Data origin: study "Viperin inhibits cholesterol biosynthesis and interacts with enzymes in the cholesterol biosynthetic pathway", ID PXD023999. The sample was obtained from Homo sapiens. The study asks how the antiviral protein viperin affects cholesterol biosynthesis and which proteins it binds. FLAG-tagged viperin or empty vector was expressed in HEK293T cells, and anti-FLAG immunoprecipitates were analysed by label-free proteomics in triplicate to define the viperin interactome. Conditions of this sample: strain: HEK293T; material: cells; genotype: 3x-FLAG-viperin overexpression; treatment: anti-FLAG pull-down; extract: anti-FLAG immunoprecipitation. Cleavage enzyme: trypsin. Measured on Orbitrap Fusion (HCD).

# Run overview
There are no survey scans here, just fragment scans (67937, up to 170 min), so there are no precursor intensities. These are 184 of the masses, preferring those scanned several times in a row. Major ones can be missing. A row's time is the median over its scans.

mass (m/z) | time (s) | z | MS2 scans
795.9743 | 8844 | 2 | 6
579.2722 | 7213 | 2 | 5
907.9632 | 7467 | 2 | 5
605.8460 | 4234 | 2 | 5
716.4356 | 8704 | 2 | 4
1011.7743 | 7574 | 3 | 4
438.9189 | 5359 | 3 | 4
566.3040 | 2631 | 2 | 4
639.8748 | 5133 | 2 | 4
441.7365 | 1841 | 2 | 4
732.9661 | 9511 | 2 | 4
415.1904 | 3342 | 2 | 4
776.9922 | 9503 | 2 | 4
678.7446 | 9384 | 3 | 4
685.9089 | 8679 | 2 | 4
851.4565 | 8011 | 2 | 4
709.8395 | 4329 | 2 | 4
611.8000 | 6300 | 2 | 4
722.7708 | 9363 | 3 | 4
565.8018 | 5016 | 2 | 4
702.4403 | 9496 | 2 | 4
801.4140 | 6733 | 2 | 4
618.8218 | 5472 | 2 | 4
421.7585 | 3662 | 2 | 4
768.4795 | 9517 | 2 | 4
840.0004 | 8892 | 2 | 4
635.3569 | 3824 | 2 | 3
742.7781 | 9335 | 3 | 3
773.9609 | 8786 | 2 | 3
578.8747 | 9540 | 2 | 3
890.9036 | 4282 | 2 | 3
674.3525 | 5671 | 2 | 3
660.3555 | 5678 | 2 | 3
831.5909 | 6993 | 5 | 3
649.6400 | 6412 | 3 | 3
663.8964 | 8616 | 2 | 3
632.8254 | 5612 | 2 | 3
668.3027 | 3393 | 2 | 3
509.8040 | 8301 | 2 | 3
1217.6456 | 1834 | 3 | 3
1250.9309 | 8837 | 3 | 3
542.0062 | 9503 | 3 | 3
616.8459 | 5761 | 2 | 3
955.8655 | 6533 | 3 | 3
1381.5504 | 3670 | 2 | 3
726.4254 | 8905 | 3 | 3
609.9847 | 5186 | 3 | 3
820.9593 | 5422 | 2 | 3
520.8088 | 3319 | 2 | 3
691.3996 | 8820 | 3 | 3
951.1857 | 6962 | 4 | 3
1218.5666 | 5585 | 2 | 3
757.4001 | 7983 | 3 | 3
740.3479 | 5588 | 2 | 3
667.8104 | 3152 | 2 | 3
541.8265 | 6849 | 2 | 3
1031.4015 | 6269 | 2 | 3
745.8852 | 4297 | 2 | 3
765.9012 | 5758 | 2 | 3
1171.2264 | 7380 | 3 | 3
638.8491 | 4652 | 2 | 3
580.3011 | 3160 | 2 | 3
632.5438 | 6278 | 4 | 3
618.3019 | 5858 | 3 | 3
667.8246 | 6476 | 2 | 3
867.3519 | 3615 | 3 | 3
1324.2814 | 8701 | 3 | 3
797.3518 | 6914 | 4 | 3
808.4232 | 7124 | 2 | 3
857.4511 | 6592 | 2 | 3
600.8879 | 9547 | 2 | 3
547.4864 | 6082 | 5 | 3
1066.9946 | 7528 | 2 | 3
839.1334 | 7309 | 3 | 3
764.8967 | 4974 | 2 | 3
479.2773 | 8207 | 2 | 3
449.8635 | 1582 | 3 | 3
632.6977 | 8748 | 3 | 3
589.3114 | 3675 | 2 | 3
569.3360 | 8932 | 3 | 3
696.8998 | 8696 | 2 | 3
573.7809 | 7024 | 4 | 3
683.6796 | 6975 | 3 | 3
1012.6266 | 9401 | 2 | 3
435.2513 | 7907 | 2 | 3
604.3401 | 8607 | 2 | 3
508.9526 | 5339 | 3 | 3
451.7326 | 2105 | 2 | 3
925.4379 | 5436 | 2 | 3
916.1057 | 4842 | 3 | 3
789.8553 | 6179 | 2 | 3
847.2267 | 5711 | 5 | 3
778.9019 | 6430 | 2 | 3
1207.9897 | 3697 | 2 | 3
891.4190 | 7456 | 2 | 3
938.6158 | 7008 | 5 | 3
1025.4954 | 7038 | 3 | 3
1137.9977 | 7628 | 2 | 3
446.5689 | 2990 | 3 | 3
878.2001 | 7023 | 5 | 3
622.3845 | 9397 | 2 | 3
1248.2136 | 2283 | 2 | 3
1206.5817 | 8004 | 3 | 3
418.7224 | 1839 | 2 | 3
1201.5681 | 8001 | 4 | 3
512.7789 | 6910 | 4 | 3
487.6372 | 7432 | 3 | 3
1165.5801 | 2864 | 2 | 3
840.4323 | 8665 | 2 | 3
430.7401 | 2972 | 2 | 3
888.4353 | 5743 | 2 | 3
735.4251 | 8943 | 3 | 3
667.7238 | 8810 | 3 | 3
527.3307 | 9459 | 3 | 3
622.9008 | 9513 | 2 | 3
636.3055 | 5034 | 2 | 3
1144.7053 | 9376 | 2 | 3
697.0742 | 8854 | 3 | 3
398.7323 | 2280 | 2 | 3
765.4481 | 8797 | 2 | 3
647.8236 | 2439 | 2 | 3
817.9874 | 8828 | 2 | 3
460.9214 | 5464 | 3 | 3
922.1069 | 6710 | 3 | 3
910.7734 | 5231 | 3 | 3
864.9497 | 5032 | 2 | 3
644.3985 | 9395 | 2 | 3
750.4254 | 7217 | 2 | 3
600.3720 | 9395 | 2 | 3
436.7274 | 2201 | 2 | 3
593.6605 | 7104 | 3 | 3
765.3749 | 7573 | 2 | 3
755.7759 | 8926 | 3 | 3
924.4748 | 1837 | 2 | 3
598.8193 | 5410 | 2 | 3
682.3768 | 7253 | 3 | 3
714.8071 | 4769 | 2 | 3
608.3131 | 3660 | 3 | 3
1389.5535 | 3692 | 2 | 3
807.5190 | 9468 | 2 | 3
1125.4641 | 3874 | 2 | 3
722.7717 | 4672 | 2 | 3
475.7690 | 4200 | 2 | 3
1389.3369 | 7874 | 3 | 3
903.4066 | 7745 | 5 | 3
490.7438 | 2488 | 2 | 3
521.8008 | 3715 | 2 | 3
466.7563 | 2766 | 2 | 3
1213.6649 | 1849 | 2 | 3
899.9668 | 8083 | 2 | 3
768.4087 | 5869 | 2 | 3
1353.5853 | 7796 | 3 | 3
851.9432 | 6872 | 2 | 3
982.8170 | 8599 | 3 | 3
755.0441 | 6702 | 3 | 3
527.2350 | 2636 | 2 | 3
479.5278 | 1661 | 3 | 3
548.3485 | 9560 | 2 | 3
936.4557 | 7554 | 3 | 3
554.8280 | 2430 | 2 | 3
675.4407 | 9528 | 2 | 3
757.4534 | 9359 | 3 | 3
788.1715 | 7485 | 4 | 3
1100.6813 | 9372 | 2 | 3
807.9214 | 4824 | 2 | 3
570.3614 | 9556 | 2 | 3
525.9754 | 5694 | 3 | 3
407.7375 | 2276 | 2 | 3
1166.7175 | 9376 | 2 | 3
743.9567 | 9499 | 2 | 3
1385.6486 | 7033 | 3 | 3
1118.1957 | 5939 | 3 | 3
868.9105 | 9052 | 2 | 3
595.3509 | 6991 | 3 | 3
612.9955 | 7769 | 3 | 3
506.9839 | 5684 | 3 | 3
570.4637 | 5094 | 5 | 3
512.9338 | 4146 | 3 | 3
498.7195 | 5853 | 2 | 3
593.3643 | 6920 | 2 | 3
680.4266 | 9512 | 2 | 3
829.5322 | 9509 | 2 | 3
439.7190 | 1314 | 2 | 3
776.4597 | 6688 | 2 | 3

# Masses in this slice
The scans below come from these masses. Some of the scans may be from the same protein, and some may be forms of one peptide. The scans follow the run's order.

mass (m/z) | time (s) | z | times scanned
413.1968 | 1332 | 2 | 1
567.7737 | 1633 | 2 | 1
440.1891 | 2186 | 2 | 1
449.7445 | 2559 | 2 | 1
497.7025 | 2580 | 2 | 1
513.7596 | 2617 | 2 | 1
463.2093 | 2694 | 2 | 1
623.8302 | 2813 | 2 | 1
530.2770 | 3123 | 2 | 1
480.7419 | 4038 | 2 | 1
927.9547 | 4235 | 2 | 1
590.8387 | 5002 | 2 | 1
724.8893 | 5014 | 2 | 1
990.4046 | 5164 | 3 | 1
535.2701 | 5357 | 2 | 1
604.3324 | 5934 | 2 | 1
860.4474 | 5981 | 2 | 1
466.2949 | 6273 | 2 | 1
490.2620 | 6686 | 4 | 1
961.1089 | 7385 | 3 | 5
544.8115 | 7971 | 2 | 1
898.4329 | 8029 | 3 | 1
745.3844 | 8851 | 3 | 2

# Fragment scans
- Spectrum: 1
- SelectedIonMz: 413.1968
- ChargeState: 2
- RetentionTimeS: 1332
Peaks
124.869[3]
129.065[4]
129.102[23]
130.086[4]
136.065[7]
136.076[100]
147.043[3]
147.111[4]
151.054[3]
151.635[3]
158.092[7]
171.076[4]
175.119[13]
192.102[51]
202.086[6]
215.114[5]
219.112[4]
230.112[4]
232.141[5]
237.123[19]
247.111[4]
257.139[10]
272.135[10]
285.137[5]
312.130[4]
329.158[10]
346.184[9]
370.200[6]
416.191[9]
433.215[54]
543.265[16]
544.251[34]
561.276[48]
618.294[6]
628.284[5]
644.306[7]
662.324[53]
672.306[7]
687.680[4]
Candidates, best first:
  YTQSNGR | 99%
Protein: Proteasome subunit alpha type-7 (PSMA7, O14818) (or a close relative)
Ions assigned: 136.076 Imm-Y | 158.092 y1-NH3 | 175.119 y1 | 215.114 y2-NH3 | 230.112 int TQ | 232.141 y2 | 237.123 a2 | 247.111 b2-H2O | 272.135 y5-H2O++ | 329.158 y3-NH3 | 346.184 y3 | 416.191 y4-NH3 | 433.215 y4 | 543.265 y5-H2O | 544.251 y5-NH3 | 561.276 y5 | 644.306 y6-H2O | 662.324 y6

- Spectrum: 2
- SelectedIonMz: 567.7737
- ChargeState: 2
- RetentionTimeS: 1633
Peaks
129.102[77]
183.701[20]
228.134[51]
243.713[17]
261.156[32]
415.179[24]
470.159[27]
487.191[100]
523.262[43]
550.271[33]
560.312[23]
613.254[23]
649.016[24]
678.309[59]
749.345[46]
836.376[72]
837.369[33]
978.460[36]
Candidates, best first:
  GVAASAGSSGENK | 99%
Protein: Replication factor C subunit 4 (RFC4, P35249)
Ions assigned: 129.102 a2 | 228.134 b3 | 261.156 y2 | 678.309 y7 | 749.345 y8 | 836.376 y9 | 978.460 y11

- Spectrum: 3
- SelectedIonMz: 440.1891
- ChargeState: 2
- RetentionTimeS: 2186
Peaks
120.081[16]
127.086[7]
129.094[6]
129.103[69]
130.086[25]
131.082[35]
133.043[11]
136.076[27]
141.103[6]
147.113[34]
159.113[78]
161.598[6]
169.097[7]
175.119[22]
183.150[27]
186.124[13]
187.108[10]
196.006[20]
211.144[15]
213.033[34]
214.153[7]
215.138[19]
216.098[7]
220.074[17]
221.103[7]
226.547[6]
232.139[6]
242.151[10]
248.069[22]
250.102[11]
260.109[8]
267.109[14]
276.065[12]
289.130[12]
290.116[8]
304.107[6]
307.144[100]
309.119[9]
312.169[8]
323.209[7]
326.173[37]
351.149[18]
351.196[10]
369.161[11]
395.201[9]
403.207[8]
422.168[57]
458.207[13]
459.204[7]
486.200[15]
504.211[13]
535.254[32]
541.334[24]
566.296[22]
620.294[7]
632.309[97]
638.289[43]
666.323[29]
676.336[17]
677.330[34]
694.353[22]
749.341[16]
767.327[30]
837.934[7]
Candidates, best first:
  SC(+57.02)PLDC(+57.02)K | 98%
Protein: Serine/arginine-rich splicing factor 3 (SRSF3, P84103)
Ions assigned: 129.103 y1-H2O | 130.086 y1-NH3 | 133.043 Imm-C(cam) | 147.113 y1 | 220.074 a2 | 248.069 b2 | 289.130 y2-H2O | 290.116 y2-NH3 | 307.144 y2 | 326.173 int PLD | 422.168 y3 | 458.207 b4 | 486.200 int C(+57.02)PLD | 535.254 y4 | 632.309 y5

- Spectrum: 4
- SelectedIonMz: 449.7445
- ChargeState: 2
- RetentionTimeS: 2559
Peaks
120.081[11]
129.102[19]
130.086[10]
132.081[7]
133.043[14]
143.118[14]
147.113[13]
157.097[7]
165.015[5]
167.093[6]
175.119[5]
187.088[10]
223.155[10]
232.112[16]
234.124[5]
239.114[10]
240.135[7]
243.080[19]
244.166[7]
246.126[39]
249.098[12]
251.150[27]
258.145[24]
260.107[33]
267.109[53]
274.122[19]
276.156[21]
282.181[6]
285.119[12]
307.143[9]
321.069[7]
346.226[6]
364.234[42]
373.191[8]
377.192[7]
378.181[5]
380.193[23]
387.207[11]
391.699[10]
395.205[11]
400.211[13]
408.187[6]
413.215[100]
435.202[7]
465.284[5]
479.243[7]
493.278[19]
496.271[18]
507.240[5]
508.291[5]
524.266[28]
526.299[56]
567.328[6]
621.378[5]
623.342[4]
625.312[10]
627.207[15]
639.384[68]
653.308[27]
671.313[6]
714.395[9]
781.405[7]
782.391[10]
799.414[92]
Candidates, best first:
  LC(+57.02)VLHEK | 70%
Protein: Albumin (ALB, P02769, Bos taurus), a common contaminant, if the peptide is right
Ions assigned: 129.102 y1-H2O | 130.086 y1-NH3 | 133.043 Imm-C(cam) | 147.113 y1 | 246.126 a2 | 258.145 y2-H2O | 274.122 b2 | 276.156 y2 | 373.191 b3 | 380.193 int LHE | 395.205 y3-H2O | 413.215 y3 | 508.291 y4-H2O | 526.299 y4

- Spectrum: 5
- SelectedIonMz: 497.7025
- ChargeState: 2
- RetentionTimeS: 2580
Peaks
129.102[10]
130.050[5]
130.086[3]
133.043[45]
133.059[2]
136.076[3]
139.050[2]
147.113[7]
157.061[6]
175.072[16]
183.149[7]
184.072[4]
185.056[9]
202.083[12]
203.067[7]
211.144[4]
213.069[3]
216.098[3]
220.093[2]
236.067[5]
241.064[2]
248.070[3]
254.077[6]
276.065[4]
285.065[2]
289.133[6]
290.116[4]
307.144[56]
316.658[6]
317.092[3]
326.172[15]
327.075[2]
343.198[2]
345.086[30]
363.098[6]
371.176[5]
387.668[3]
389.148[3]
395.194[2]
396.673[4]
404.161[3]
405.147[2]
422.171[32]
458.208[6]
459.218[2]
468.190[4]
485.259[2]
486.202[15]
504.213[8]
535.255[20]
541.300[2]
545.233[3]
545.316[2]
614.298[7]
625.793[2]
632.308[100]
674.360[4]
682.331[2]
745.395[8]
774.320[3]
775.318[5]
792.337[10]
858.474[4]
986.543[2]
Relative to scan 3, the neutral mass is about 115.03 Da heavier. Recurring here: that scan's y1, y2, y3, y4 and y5. Shifted by that mass: that scan's b2 to 363.098 (b3 here).
Candidates, best first:
  DSC(+57.02)PLDC(+57.02)K | 99%
Protein: Serine/arginine-rich splicing factor 3 (SRSF3, P84103)
Ions assigned: 129.102 y1-H2O | 130.086 y1-NH3 | 133.043 Imm-C(cam) | 147.113 y1 | 175.072 a2 | 183.149 int PL-CO | 185.056 b2-H2O | 203.067 b2 | 211.144 int PL | 248.070 int SC(+57.02) | 276.065 int DC(+57.02) | 289.133 y2-H2O | 290.116 y2-NH3 | 307.144 y2 | 316.658 y5++ | 326.172 int PLD | 345.086 b3-H2O | 363.098 b3 | 371.176 int C(+57.02)PL | 387.668 y6-H2O++ | 389.148 int LDC(+57.02) | 396.673 y6++ | 404.161 y3-H2O | 405.147 y3-NH3 | 422.171 y3 | 458.208 int SC(+57.02)PL | 486.202 int C(+57.02)PLD | 535.255 y4 | 614.298 y5-H2O | 632.308 y5 | 775.318 y6-NH3 | 792.337 y6

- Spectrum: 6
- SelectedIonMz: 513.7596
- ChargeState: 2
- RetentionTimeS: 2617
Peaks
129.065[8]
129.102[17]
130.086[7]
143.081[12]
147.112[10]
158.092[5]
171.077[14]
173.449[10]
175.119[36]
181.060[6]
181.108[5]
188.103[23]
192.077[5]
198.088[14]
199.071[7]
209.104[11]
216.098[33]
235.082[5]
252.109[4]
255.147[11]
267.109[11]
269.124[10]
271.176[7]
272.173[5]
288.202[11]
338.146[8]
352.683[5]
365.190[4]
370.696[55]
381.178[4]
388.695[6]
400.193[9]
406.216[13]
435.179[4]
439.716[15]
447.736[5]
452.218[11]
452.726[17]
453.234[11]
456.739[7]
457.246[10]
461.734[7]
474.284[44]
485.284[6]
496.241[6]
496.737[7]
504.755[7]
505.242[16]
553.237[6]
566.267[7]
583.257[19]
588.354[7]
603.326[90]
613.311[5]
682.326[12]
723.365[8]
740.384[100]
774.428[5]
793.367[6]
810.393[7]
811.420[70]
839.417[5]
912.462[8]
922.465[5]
Candidates, best first:
  NTAHEWIR | 99%
Protein: Protein FAM114A2 (FAM114A2, Q9NRY5)
Ions assigned: 158.092 y1-NH3 | 175.119 y1 | 181.108 int AH-CO | 188.103 a2 | 198.088 b2-H2O | 199.071 b2-NH3 | 209.104 int AH | 216.098 b2 | 267.109 int HE | 269.124 b3-H2O | 271.176 y2-NH3 | 288.202 y2 | 338.146 int AHE | 370.696 y5++ | 406.216 y6++ | 447.736 y7-H2O++ | 456.739 y7++ | 474.284 y3 | 504.755 prec-H2O++ | 505.242 prec-NH3++ | 553.237 b5 | 603.326 y4 | 723.365 y5-NH3 | 740.384 y5 | 811.420 y6 | 912.462 y7

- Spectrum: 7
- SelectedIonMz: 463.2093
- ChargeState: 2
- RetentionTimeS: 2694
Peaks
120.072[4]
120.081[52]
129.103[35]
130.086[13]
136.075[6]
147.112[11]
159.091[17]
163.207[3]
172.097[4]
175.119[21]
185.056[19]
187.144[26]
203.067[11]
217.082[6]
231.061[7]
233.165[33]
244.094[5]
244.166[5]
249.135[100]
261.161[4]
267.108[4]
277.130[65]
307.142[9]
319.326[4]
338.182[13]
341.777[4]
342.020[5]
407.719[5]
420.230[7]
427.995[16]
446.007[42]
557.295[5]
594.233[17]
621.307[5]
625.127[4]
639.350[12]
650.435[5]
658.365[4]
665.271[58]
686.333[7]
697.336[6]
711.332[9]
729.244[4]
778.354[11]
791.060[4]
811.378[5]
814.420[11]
Candidates, best first: no peptide assigned

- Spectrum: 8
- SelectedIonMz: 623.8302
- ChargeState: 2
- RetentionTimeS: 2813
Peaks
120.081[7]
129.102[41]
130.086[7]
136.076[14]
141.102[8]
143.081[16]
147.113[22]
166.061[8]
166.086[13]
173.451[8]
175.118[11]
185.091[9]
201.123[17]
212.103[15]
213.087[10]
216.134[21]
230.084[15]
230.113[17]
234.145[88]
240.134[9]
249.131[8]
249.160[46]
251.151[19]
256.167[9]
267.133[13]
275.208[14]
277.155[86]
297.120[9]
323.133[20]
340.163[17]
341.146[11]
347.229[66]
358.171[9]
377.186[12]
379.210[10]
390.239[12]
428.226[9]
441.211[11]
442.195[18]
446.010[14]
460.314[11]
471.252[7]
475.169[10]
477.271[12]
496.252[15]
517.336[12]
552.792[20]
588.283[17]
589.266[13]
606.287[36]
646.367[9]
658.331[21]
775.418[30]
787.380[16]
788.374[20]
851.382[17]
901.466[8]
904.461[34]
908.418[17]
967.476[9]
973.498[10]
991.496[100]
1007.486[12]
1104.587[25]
Candidates, best first:
  AALSEEELEKK | 99%
Protein: Eukaryotic translation initiation factor 4 gamma 1 (EIF4G1, Q04637)
Ions assigned: 129.102 y1-H2O | 130.086 y1-NH3 | 143.081 b2 | 147.113 y1 | 256.167 b3 | 275.208 y2 | 379.210 y6-H2O++ | 475.169 int SEEE | 496.252 y8++ | 517.336 y4 | 552.792 y9++ | 646.367 y5 | 775.418 y6 | 904.461 y7 | 973.498 y8-H2O | 991.496 y8 | 1104.587 y9

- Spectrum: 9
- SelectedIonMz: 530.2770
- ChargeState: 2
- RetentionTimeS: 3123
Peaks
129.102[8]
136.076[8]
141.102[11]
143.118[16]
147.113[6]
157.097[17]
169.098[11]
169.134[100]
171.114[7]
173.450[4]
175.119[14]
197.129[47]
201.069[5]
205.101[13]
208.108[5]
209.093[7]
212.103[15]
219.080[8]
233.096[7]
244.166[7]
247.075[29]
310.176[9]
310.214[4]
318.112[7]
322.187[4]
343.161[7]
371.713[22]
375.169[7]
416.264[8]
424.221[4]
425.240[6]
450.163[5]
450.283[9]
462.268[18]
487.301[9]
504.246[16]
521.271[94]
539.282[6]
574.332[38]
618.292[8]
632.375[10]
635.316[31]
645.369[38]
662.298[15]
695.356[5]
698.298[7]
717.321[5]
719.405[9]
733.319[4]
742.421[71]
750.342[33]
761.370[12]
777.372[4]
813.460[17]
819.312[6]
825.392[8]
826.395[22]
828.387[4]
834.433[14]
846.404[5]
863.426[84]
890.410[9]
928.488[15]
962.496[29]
Candidates, best first:
  PVIDNPNYK | 99%
Protein: Calnexin (CANX, P27824)
Ions assigned: 129.102 y1-H2O | 136.076 Imm-Y | 147.113 y1 | 169.134 a2 | 197.129 b2 | 212.103 int NP | 310.176 y2 | 310.214 b3 | 343.161 int IDN | 375.169 int PNY | 424.221 y3 | 425.240 b4 | 504.246 y4-NH3 | 521.271 y4 | 539.282 b5 | 618.292 y5-NH3 | 635.316 y5 | 733.319 y6-NH3 | 750.342 y6 | 846.404 y7-NH3 | 863.426 y7 | 962.496 y8

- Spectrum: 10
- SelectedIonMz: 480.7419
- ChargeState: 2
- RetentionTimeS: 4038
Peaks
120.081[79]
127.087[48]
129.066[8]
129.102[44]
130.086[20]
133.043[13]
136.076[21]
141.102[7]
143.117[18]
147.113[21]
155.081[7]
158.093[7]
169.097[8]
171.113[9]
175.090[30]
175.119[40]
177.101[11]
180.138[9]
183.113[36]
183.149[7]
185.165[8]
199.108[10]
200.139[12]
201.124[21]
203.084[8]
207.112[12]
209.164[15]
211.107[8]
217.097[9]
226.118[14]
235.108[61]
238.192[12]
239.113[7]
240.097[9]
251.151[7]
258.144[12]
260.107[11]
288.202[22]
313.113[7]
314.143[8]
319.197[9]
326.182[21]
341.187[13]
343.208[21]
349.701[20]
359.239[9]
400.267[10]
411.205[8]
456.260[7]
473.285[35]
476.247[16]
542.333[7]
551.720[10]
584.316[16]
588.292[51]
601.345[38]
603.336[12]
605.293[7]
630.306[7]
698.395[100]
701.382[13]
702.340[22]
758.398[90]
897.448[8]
Candidates, best first:
  AMGINMPAR | 99%
Protein: Exosome RNA helicase MTR4 (MTREX, P42285)
Ions assigned: 158.093 y1-NH3 | 175.090 a2 | 175.119 y1 | 203.084 b2 | 260.107 b3 | 326.182 y3-NH3 | 343.208 y3 | 588.292 y5 | 701.382 y6 | 758.398 y7

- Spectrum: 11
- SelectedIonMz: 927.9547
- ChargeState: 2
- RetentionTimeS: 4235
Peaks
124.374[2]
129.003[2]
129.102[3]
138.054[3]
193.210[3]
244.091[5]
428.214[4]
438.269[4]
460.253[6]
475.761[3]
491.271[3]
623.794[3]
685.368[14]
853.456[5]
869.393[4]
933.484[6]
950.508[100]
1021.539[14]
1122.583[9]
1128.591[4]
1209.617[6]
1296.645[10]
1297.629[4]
Candidates, best first:
  ALQDMSSTAPPAPQPSTR | 99%
Protein: Phosphatidylinositol 3,4,5-trisphosphate 5-phosphatase 2 (INPPL1, O15357)
Ions assigned: 244.091 int QD | 428.214 b4 | 460.253 y4 | 475.761 y9++ | 685.368 y6 | 853.456 y8 | 933.484 y9-NH3 | 950.508 y9 | 1021.539 y10 | 1122.583 y11 | 1209.617 y12 | 1296.645 y13

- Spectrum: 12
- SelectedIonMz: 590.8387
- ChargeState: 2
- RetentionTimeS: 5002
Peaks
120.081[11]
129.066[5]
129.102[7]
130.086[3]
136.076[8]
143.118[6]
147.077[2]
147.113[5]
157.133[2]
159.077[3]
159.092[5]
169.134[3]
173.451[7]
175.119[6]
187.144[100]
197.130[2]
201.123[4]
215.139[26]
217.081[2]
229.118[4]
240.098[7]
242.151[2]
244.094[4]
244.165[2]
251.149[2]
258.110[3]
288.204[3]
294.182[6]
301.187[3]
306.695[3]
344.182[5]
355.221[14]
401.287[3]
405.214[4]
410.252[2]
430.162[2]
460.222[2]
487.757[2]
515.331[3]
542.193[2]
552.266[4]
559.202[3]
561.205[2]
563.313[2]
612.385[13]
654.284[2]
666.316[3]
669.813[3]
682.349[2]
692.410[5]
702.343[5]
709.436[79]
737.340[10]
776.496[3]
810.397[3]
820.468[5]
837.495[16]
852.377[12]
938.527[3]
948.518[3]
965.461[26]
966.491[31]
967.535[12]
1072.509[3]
Candidates, best first:
  TLEQPPNLLR | 99%
Protein: Eukaryotic translation initiation factor 4 gamma 1 (EIF4G1, Q04637)
Ions assigned: 175.119 y1 | 187.144 a2 | 197.130 b2-H2O | 215.139 b2 | 240.098 int EQ-H2O | 258.110 int EQ | 288.204 y2 | 306.695 y5++ | 344.182 b3 | 355.221 y6++ | 401.287 y3 | 515.331 y4 | 552.266 b5-NH3 | 612.385 y5 | 692.410 y6-NH3 | 709.436 y6 | 820.468 y7-NH3 | 837.495 y7

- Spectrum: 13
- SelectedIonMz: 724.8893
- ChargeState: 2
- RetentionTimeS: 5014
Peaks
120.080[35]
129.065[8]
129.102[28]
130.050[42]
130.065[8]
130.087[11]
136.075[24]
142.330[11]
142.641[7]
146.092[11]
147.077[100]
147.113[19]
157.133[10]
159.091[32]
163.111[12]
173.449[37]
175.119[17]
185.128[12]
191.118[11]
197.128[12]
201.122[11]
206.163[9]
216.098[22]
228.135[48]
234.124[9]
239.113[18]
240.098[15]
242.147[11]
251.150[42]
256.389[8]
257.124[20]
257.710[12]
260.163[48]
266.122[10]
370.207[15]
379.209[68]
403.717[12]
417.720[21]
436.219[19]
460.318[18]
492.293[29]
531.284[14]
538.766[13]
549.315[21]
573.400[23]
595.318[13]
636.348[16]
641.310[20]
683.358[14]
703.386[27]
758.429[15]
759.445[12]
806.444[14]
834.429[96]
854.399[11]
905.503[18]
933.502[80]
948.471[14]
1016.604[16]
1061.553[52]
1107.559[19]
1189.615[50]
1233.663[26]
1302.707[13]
Candidates, best first:
  IHQIGPGMVQQIQ | 99%
Protein: DnaJ homolog subfamily A member 1 (DNAJA1, P31689)
Ions assigned: 129.065 y1-H2O | 130.050 y1-NH3 | 147.077 y1 | 228.135 int VQ | 251.150 b2 | 257.124 int QQ | 260.163 y2 | 370.207 y3-H2O | 379.209 b3 | 417.720 b8++ | 492.293 b4 | 531.284 b10++ | 549.315 b5 | 595.318 b11++ | 641.310 int PGMVQQ | 703.386 b7 | 834.429 b8 | 905.503 a9 | 933.502 b9 | 1061.553 b10 | 1189.615 b11 | 1302.707 b12

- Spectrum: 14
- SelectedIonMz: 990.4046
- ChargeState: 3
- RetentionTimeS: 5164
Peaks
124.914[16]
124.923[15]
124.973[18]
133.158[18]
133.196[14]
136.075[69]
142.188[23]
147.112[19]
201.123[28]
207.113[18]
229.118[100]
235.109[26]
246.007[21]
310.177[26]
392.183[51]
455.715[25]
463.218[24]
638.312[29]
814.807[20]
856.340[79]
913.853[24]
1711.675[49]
Candidates, best first:
  VEYAYSDNSLDPDDEDSDYHQEAYK picked at isotope +1 | 90%
Protein: Isoform Alpha of Max-like protein X (MLX, Q9UH92-2)
Ions assigned: 136.075 Imm-Y | 147.112 y1 | 201.123 a2 | 207.113 int YA-CO | 229.118 b2 | 235.109 int YA | 310.177 y2 | 392.183 b3 | 463.218 b4 | 638.312 y5 | 856.340 y14++ | 913.853 y15++ | 1711.675 y14

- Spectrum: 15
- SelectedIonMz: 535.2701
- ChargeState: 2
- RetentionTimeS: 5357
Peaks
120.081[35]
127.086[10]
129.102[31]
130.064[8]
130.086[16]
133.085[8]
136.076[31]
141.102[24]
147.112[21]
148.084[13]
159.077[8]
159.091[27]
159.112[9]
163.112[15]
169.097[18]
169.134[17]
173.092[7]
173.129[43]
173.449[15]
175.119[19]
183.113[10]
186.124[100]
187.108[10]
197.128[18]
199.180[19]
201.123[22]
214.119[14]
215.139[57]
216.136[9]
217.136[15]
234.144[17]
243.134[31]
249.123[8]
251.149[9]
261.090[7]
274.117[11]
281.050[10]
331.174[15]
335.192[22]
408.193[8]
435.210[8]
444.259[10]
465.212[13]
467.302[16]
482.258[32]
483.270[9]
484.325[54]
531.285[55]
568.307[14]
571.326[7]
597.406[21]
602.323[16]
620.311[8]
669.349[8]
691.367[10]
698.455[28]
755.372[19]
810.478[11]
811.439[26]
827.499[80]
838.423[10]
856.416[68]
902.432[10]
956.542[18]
Candidates, best first:
  NVTSWFTSK | 99%
Protein: Phosphatidylinositol 3,4,5-trisphosphate 5-phosphatase 2 (INPPL1, O15357)
Ions assigned: 120.081 Imm-F | 129.102 y1-H2O | 130.086 y1-NH3 | 147.112 y1 | 159.091 Imm-W | 186.124 a2 | 214.119 b2 | 216.136 y2-H2O | 234.144 y2 | 335.192 y3 | 482.258 y4 | 755.372 y6 | 856.416 y7
Likely interfering peptide: LEETLPVIR, 2+, precursor 535.32. Ions: 175.119 y1 | 243.134 b2 | 484.325 y4 | 597.406 y5 | 698.455 y6 | 827.499 y7 | 956.542 y8

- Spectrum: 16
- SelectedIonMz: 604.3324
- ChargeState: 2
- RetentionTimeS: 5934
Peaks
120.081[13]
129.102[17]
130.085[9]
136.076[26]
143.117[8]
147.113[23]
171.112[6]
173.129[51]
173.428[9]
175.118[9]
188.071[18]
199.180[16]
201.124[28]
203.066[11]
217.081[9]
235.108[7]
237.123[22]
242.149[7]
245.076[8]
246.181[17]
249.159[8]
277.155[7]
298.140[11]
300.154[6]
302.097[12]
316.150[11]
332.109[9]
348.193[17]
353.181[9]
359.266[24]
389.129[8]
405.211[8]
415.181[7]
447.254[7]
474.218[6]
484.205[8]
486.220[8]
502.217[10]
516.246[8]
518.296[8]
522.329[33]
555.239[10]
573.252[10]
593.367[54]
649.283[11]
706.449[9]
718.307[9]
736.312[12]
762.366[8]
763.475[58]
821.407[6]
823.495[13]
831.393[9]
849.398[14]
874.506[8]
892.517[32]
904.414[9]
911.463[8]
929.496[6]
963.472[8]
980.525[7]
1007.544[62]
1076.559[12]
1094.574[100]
Candidates, best first:
  ISDEGIAYLVK | 99%
Protein: Replication factor C subunit 4 (RFC4, P35249)
Ions assigned: 129.102 y1-H2O | 130.085 y1-NH3 | 136.076 Imm-Y | 143.117 int GI-CO | 147.113 y1 | 171.112 int GI | 173.129 a2 | 201.124 b2 | 203.066 int SD | 217.081 int DE-CO | 235.108 int AY | 242.149 int GIA | 245.076 int DE | 246.181 y2 | 249.159 int YL-CO | 277.155 int YL | 298.140 b3-H2O | 300.154 int EGI | 302.097 int DEG | 316.150 b3 | 332.109 int SDE | 348.193 int IAY | 359.266 y3 | 389.129 int SDEG | 405.211 int GIAY | 415.181 int DEGI | 474.218 a5 | 484.205 b5-H2O | 502.217 b5 | 522.329 y4 | 593.367 y5 | 706.449 y6 | 763.475 y7 | 821.407 a8 | 831.393 b8-H2O | 849.398 b8 | 874.506 y8-H2O | 892.517 y8 | 1007.544 y9 | 1076.559 y10-H2O | 1094.574 y10

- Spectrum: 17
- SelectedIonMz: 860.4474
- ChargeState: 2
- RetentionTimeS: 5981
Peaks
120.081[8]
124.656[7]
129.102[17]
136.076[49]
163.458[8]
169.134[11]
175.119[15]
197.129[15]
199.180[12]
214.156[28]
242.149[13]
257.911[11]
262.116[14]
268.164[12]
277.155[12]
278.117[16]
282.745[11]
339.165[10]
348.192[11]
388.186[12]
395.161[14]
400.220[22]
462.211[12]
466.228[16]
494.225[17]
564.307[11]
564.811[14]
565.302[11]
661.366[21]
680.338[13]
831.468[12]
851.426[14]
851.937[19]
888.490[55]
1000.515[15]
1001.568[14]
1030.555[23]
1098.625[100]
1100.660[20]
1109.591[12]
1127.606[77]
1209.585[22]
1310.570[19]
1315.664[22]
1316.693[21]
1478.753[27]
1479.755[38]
Candidates, best first:
  QIYGC(+57.02)PLGGIGGGTITR | 99%
Protein: Non-lysosomal glucosylceramidase (GBA2, Q9HCG7)
Ions assigned: 136.076 Imm-Y | 175.119 y1 | 214.156 a2 | 242.149 b2 | 268.164 int PLG | 277.155 int IY | 388.186 b3-NH3 | 661.366 y7 | 831.468 y9 | 851.426 prec-H2O++ | 851.937 prec-NH3++ | 888.490 y10 | 1001.568 y11 | 1098.625 y12 | 1315.664 y14 | 1478.753 y15 | 1479.755 y15 isotope

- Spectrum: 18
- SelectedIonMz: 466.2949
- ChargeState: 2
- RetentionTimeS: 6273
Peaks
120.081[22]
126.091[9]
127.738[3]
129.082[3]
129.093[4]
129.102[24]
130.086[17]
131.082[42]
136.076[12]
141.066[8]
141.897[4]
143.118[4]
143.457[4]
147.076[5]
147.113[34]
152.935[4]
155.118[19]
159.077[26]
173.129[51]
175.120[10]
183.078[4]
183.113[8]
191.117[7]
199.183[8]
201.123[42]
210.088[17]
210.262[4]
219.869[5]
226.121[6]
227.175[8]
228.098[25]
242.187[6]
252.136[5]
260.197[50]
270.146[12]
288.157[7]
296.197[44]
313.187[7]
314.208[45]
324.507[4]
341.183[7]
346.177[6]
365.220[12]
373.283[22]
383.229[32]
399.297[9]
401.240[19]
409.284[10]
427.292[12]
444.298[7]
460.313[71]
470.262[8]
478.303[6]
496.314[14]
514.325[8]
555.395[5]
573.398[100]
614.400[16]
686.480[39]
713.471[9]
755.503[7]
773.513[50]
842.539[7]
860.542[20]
Candidates, best first:
  ASSLISLLK | 99%
Protein: Eukaryotic translation initiation factor 4 gamma 2 (EIF4G2, P78344)
Ions assigned: 129.102 y1-H2O | 130.086 y1-NH3 | 131.082 a2 | 141.066 b2-H2O | 147.113 y1 | 159.077 b2 | 173.129 int SL-CO | 183.113 int SL-H2O | 199.183 int LI-CO | 201.123 int SL | 227.175 int LI | 228.098 b3-H2O | 242.187 y2-H2O | 260.197 y2 | 270.146 int SSL-H2O | 288.157 int SSL | 296.197 int SLI-H2O | 314.208 int SLI | 341.183 b4-H2O | 373.283 y3 | 401.240 int SSLI | 427.292 int LISL | 460.313 y4 | 573.398 y5 | 686.480 y6 | 755.503 y7-H2O | 773.513 y7 | 842.539 y8-H2O | 860.542 y8

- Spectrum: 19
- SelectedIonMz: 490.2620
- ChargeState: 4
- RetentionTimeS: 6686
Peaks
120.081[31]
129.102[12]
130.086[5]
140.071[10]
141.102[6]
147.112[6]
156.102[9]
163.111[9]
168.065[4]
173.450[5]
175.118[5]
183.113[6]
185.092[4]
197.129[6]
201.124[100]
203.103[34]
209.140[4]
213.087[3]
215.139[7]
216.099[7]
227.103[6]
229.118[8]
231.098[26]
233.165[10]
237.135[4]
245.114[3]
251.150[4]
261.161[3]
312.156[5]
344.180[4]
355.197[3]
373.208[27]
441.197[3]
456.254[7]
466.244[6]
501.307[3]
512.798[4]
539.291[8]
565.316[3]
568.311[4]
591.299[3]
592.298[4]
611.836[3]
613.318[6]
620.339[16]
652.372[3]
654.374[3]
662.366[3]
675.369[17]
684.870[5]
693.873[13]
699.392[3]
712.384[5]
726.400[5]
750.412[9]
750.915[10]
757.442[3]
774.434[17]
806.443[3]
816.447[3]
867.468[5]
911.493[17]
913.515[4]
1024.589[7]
Candidates, best first:
  DITELFSQLHVSSKPEK | 99%
Protein: Protein FAM114A2 (FAM114A2, Q9NRY5)
Ions assigned: 120.081 Imm-F | 129.102 y1-H2O | 130.086 y1-NH3 | 147.112 y1 | 197.129 int IT-H2O | 201.124 a2 | 203.103 int TE-CO | 209.140 int HV-CO | 213.087 int TE-H2O | 215.139 int IT | 216.099 int SQ | 227.103 int PE | 229.118 b2 | 231.098 int TE | 233.165 int LF-CO | 237.135 int HV | 251.150 y4++ | 261.161 int LF | 312.156 b3-H2O | 344.180 int ITE | 355.197 y3-H2O | 373.208 y3 | 441.197 b4-H2O | 456.254 y8++ | 466.244 int SQLH | 501.307 y4 | 512.798 y9++ | 568.311 y10-NH3++ | 611.836 y11-NH3++ | 620.339 y11++ | 675.369 y6 | 684.870 y12-H2O++ | 693.873 y12++ | 750.412 y13++ | 750.915 y13++ isotope | 774.434 y7 | 911.493 y8 | 1024.589 y9

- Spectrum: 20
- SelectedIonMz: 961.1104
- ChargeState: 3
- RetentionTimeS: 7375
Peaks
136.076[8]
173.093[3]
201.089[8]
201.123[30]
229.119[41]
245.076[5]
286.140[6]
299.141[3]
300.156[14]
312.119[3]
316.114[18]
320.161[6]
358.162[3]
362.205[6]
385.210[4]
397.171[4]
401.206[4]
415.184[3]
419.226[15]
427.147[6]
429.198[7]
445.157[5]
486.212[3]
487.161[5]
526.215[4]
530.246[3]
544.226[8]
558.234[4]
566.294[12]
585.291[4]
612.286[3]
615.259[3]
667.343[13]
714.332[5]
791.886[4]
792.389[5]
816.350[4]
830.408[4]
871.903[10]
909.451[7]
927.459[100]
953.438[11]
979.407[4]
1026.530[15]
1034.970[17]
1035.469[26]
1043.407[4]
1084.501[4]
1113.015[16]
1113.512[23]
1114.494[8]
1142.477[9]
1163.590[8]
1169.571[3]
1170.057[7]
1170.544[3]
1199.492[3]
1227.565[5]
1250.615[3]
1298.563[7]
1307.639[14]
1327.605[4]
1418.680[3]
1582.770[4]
Candidates, best first:
  VEAEDVGVYYC(+57.02)ANLQELPYTFGGGTK picked at isotope +1 | 90%
Ions assigned: 136.076 Imm-Y | 173.093 y4-NH3++ | 201.089 int EA | 201.123 a2 | 229.119 b2 | 245.076 int ED | 300.156 b3 | 316.114 int AED | 320.161 int GVY | 362.205 y4 | 401.206 a4 | 415.184 int AEDV | 419.226 y5 | 429.198 b4 | 445.157 int EAED | 526.215 b5-H2O | 544.226 b5 | 566.294 y6 | 585.291 y11++ | 667.343 y7 | 830.408 y8 | 909.451 y9-H2O | 927.459 y9

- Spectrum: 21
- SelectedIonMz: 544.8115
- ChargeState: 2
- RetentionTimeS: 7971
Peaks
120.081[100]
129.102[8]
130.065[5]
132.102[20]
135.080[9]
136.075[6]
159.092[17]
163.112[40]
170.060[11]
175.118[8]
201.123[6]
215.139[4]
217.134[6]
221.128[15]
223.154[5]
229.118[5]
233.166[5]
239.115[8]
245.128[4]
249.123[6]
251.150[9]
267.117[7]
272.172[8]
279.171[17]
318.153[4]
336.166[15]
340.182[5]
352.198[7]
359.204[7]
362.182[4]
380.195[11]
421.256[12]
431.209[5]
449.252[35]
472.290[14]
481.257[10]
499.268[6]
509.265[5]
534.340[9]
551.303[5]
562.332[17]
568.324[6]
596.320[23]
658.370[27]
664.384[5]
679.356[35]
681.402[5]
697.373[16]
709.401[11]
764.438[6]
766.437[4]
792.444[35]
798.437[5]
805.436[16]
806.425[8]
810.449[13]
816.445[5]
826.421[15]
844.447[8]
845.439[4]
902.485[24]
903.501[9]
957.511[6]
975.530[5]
Candidates, best first:
  IPTHLFTFI | 99%
Protein: RNA-binding protein RO60 (RO60, P10155)
Ions assigned: 120.081 Imm-F | 132.102 y1 | 279.171 y2 | 318.153 int PTH-H2O | 336.166 int PTH | 352.198 int THL | 421.256 a4 | 449.252 b4 | 499.268 int THLF | 534.340 a5 | 562.332 b5 | 596.320 int PTHLF | 709.401 b6 | 792.444 b7-H2O | 810.449 b7 | 957.511 b8 | 975.530 y8

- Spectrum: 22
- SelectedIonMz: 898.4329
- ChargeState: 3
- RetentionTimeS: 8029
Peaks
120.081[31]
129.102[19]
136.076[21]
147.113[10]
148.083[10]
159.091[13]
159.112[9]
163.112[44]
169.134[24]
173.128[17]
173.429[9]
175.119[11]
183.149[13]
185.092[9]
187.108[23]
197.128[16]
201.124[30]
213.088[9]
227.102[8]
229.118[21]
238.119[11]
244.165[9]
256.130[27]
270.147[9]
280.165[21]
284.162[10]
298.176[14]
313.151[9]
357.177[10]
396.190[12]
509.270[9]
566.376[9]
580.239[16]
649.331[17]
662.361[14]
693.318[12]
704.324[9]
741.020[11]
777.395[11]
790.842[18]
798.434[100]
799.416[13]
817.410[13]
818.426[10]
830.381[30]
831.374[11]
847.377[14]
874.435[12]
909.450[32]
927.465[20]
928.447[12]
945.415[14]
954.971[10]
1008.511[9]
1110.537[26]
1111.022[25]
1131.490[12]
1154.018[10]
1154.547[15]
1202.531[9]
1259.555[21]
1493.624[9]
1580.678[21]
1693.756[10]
Candidates, best first:
  VSSISPGSATLLSSFGAWDHIC(+57.02)NMR | 99%
Protein: Ubiquinone biosynthesis monooxygenase COQ6, mitochondrial (COQ6, Q9Y2Z9)
Ions assigned: 120.081 Imm-F | 159.091 Imm-W | 159.112 a2 | 175.119 y1 | 187.108 b2 | 256.130 b3-H2O | 280.165 int ISP-H2O | 298.176 int ISP | 313.151 int PGSA | 580.239 y4 | 693.318 y5 | 790.842 y13++ | 830.381 y6 | 847.377 y14++ | 945.415 y7 | 1110.537 y20++ | 1131.490 y8 | 1154.018 y21++ | 1202.531 y9 | 1259.555 y10 | 1493.624 y12 | 1580.678 y13 | 1693.756 y14

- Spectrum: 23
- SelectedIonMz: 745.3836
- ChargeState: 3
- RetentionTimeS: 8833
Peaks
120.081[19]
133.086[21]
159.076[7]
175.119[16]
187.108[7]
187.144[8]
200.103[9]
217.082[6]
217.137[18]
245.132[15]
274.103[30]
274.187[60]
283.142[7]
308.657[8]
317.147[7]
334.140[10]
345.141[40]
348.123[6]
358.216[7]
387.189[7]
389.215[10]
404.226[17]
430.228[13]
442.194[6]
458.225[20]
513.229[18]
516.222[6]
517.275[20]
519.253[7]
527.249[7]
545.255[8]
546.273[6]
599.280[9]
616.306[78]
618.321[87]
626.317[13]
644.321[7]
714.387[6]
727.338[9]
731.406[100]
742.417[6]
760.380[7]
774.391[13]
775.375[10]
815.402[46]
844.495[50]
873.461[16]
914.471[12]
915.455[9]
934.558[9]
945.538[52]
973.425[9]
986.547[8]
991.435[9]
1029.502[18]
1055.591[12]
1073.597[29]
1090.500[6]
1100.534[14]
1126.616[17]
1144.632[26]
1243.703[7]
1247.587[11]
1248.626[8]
Candidates, best first:
  TGDAISVMSEVAQTLLTQDVR | 99%
Protein: 1-acyl-sn-glycerol-3-phosphate acyltransferase alpha (AGPAT1, Q99943)
Ions assigned: 159.076 b2 | 175.119 y1 | 187.108 int SV | 200.103 int AQ | 217.082 int SE | 274.103 b3 | 274.187 y2 | 317.147 a4 | 345.141 b4 | 348.123 int MSE | 387.189 int DAIS | 389.215 y3 | 430.228 a5 | 458.225 b5 | 517.275 y4 | 527.249 b6-H2O | 545.255 b6 | 618.321 y5 | 626.317 b7-H2O | 644.321 b7 | 731.406 y6 | 844.495 y7 | 945.538 y8 | 973.425 b10-H2O | 991.435 b10 | 1055.591 y9-H2O | 1073.597 y9 | 1090.500 b11 | 1126.616 y10-H2O | 1144.632 y10 | 1243.703 y11
Likely interfering peptide: MLIAMVDVIFADVAQPDQTR, 3+, precursor 745.05. Ions: 245.132 b2 | 358.216 b3 | 404.226 y3 | 519.253 y4 | 616.306 y5 | 774.391 b7 | 815.402 y7 | 873.461 b8 | 914.471 y8 | 986.547 b9 | 1029.502 y9 | 1100.534 y10

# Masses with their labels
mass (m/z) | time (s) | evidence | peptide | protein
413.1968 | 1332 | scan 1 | YTQSNGR | PSMA7 (or a close relative)
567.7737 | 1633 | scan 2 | GVAASAGSSGENK | RFC4
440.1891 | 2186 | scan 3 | SC(+57.02)PLDC(+57.02)K | SRSF3
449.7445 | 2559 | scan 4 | LC(+57.02)VLHEK (uncertain) | ALB of Bos taurus, a contaminant, if the peptide is right
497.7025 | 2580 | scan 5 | DSC(+57.02)PLDC(+57.02)K | SRSF3
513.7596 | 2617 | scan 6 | NTAHEWIR | FAM114A2
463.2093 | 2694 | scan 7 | unknown | -
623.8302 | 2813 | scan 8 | AALSEEELEKK | EIF4G1
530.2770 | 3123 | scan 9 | PVIDNPNYK | CANX
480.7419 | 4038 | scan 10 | AMGINMPAR | MTREX
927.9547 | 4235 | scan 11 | ALQDMSSTAPPAPQPSTR | INPPL1
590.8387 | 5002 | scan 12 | TLEQPPNLLR | EIF4G1
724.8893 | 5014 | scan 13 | IHQIGPGMVQQIQ | DNAJA1
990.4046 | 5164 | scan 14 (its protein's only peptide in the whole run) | VEYAYSDNSLDPDDEDSDYHQEAYK picked at isotope +1 | MLX (rests on one peptide)
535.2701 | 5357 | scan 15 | NVTSWFTSK | INPPL1
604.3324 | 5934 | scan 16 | ISDEGIAYLVK | RFC4
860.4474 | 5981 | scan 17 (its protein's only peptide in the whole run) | QIYGC(+57.02)PLGGIGGGTITR | GBA2 (rests on one peptide)
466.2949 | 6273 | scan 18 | ASSLISLLK | EIF4G2
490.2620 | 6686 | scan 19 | DITELFSQLHVSSKPEK | FAM114A2
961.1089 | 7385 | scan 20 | VEAEDVGVYYC(+57.02)ANLQELPYTFGGGTK picked at isotope +1 | -
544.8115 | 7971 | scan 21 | IPTHLFTFI | RO60
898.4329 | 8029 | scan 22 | VSSISPGSATLLSSFGAWDHIC(+57.02)NMR | COQ6
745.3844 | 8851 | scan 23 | TGDAISVMSEVAQTLLTQDVR | AGPAT1

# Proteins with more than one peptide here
- Scans 2 and 16: 2 peptides of Replication factor C subunit 4 (RFC4, P35249). These scans cover residues 21-33 and 222-232 of its 363 residues.
- Scans 3 and 5: 2 peptides of Serine/arginine-rich splicing factor 3 (SRSF3, P84103). These scans cover residues 4-11 of its 164 residues.
- Scans 6 and 19: 2 peptides of Protein FAM114A2 (FAM114A2, Q9NRY5). These scans cover residues 312-328 and 334-341 of its 505 residues.
- Scans 8 and 12: 2 peptides of Eukaryotic translation initiation factor 4 gamma 1 (EIF4G1, Q04637). These scans cover residues 1235-1245 and 1534-1543 of its 1599 residues.
- Scans 11 and 15: 2 peptides of Phosphatidylinositol 3,4,5-trisphosphate 5-phosphatase 2 (INPPL1, O15357). These scans cover residues 285-302 and 441-449 of its 1258 residues.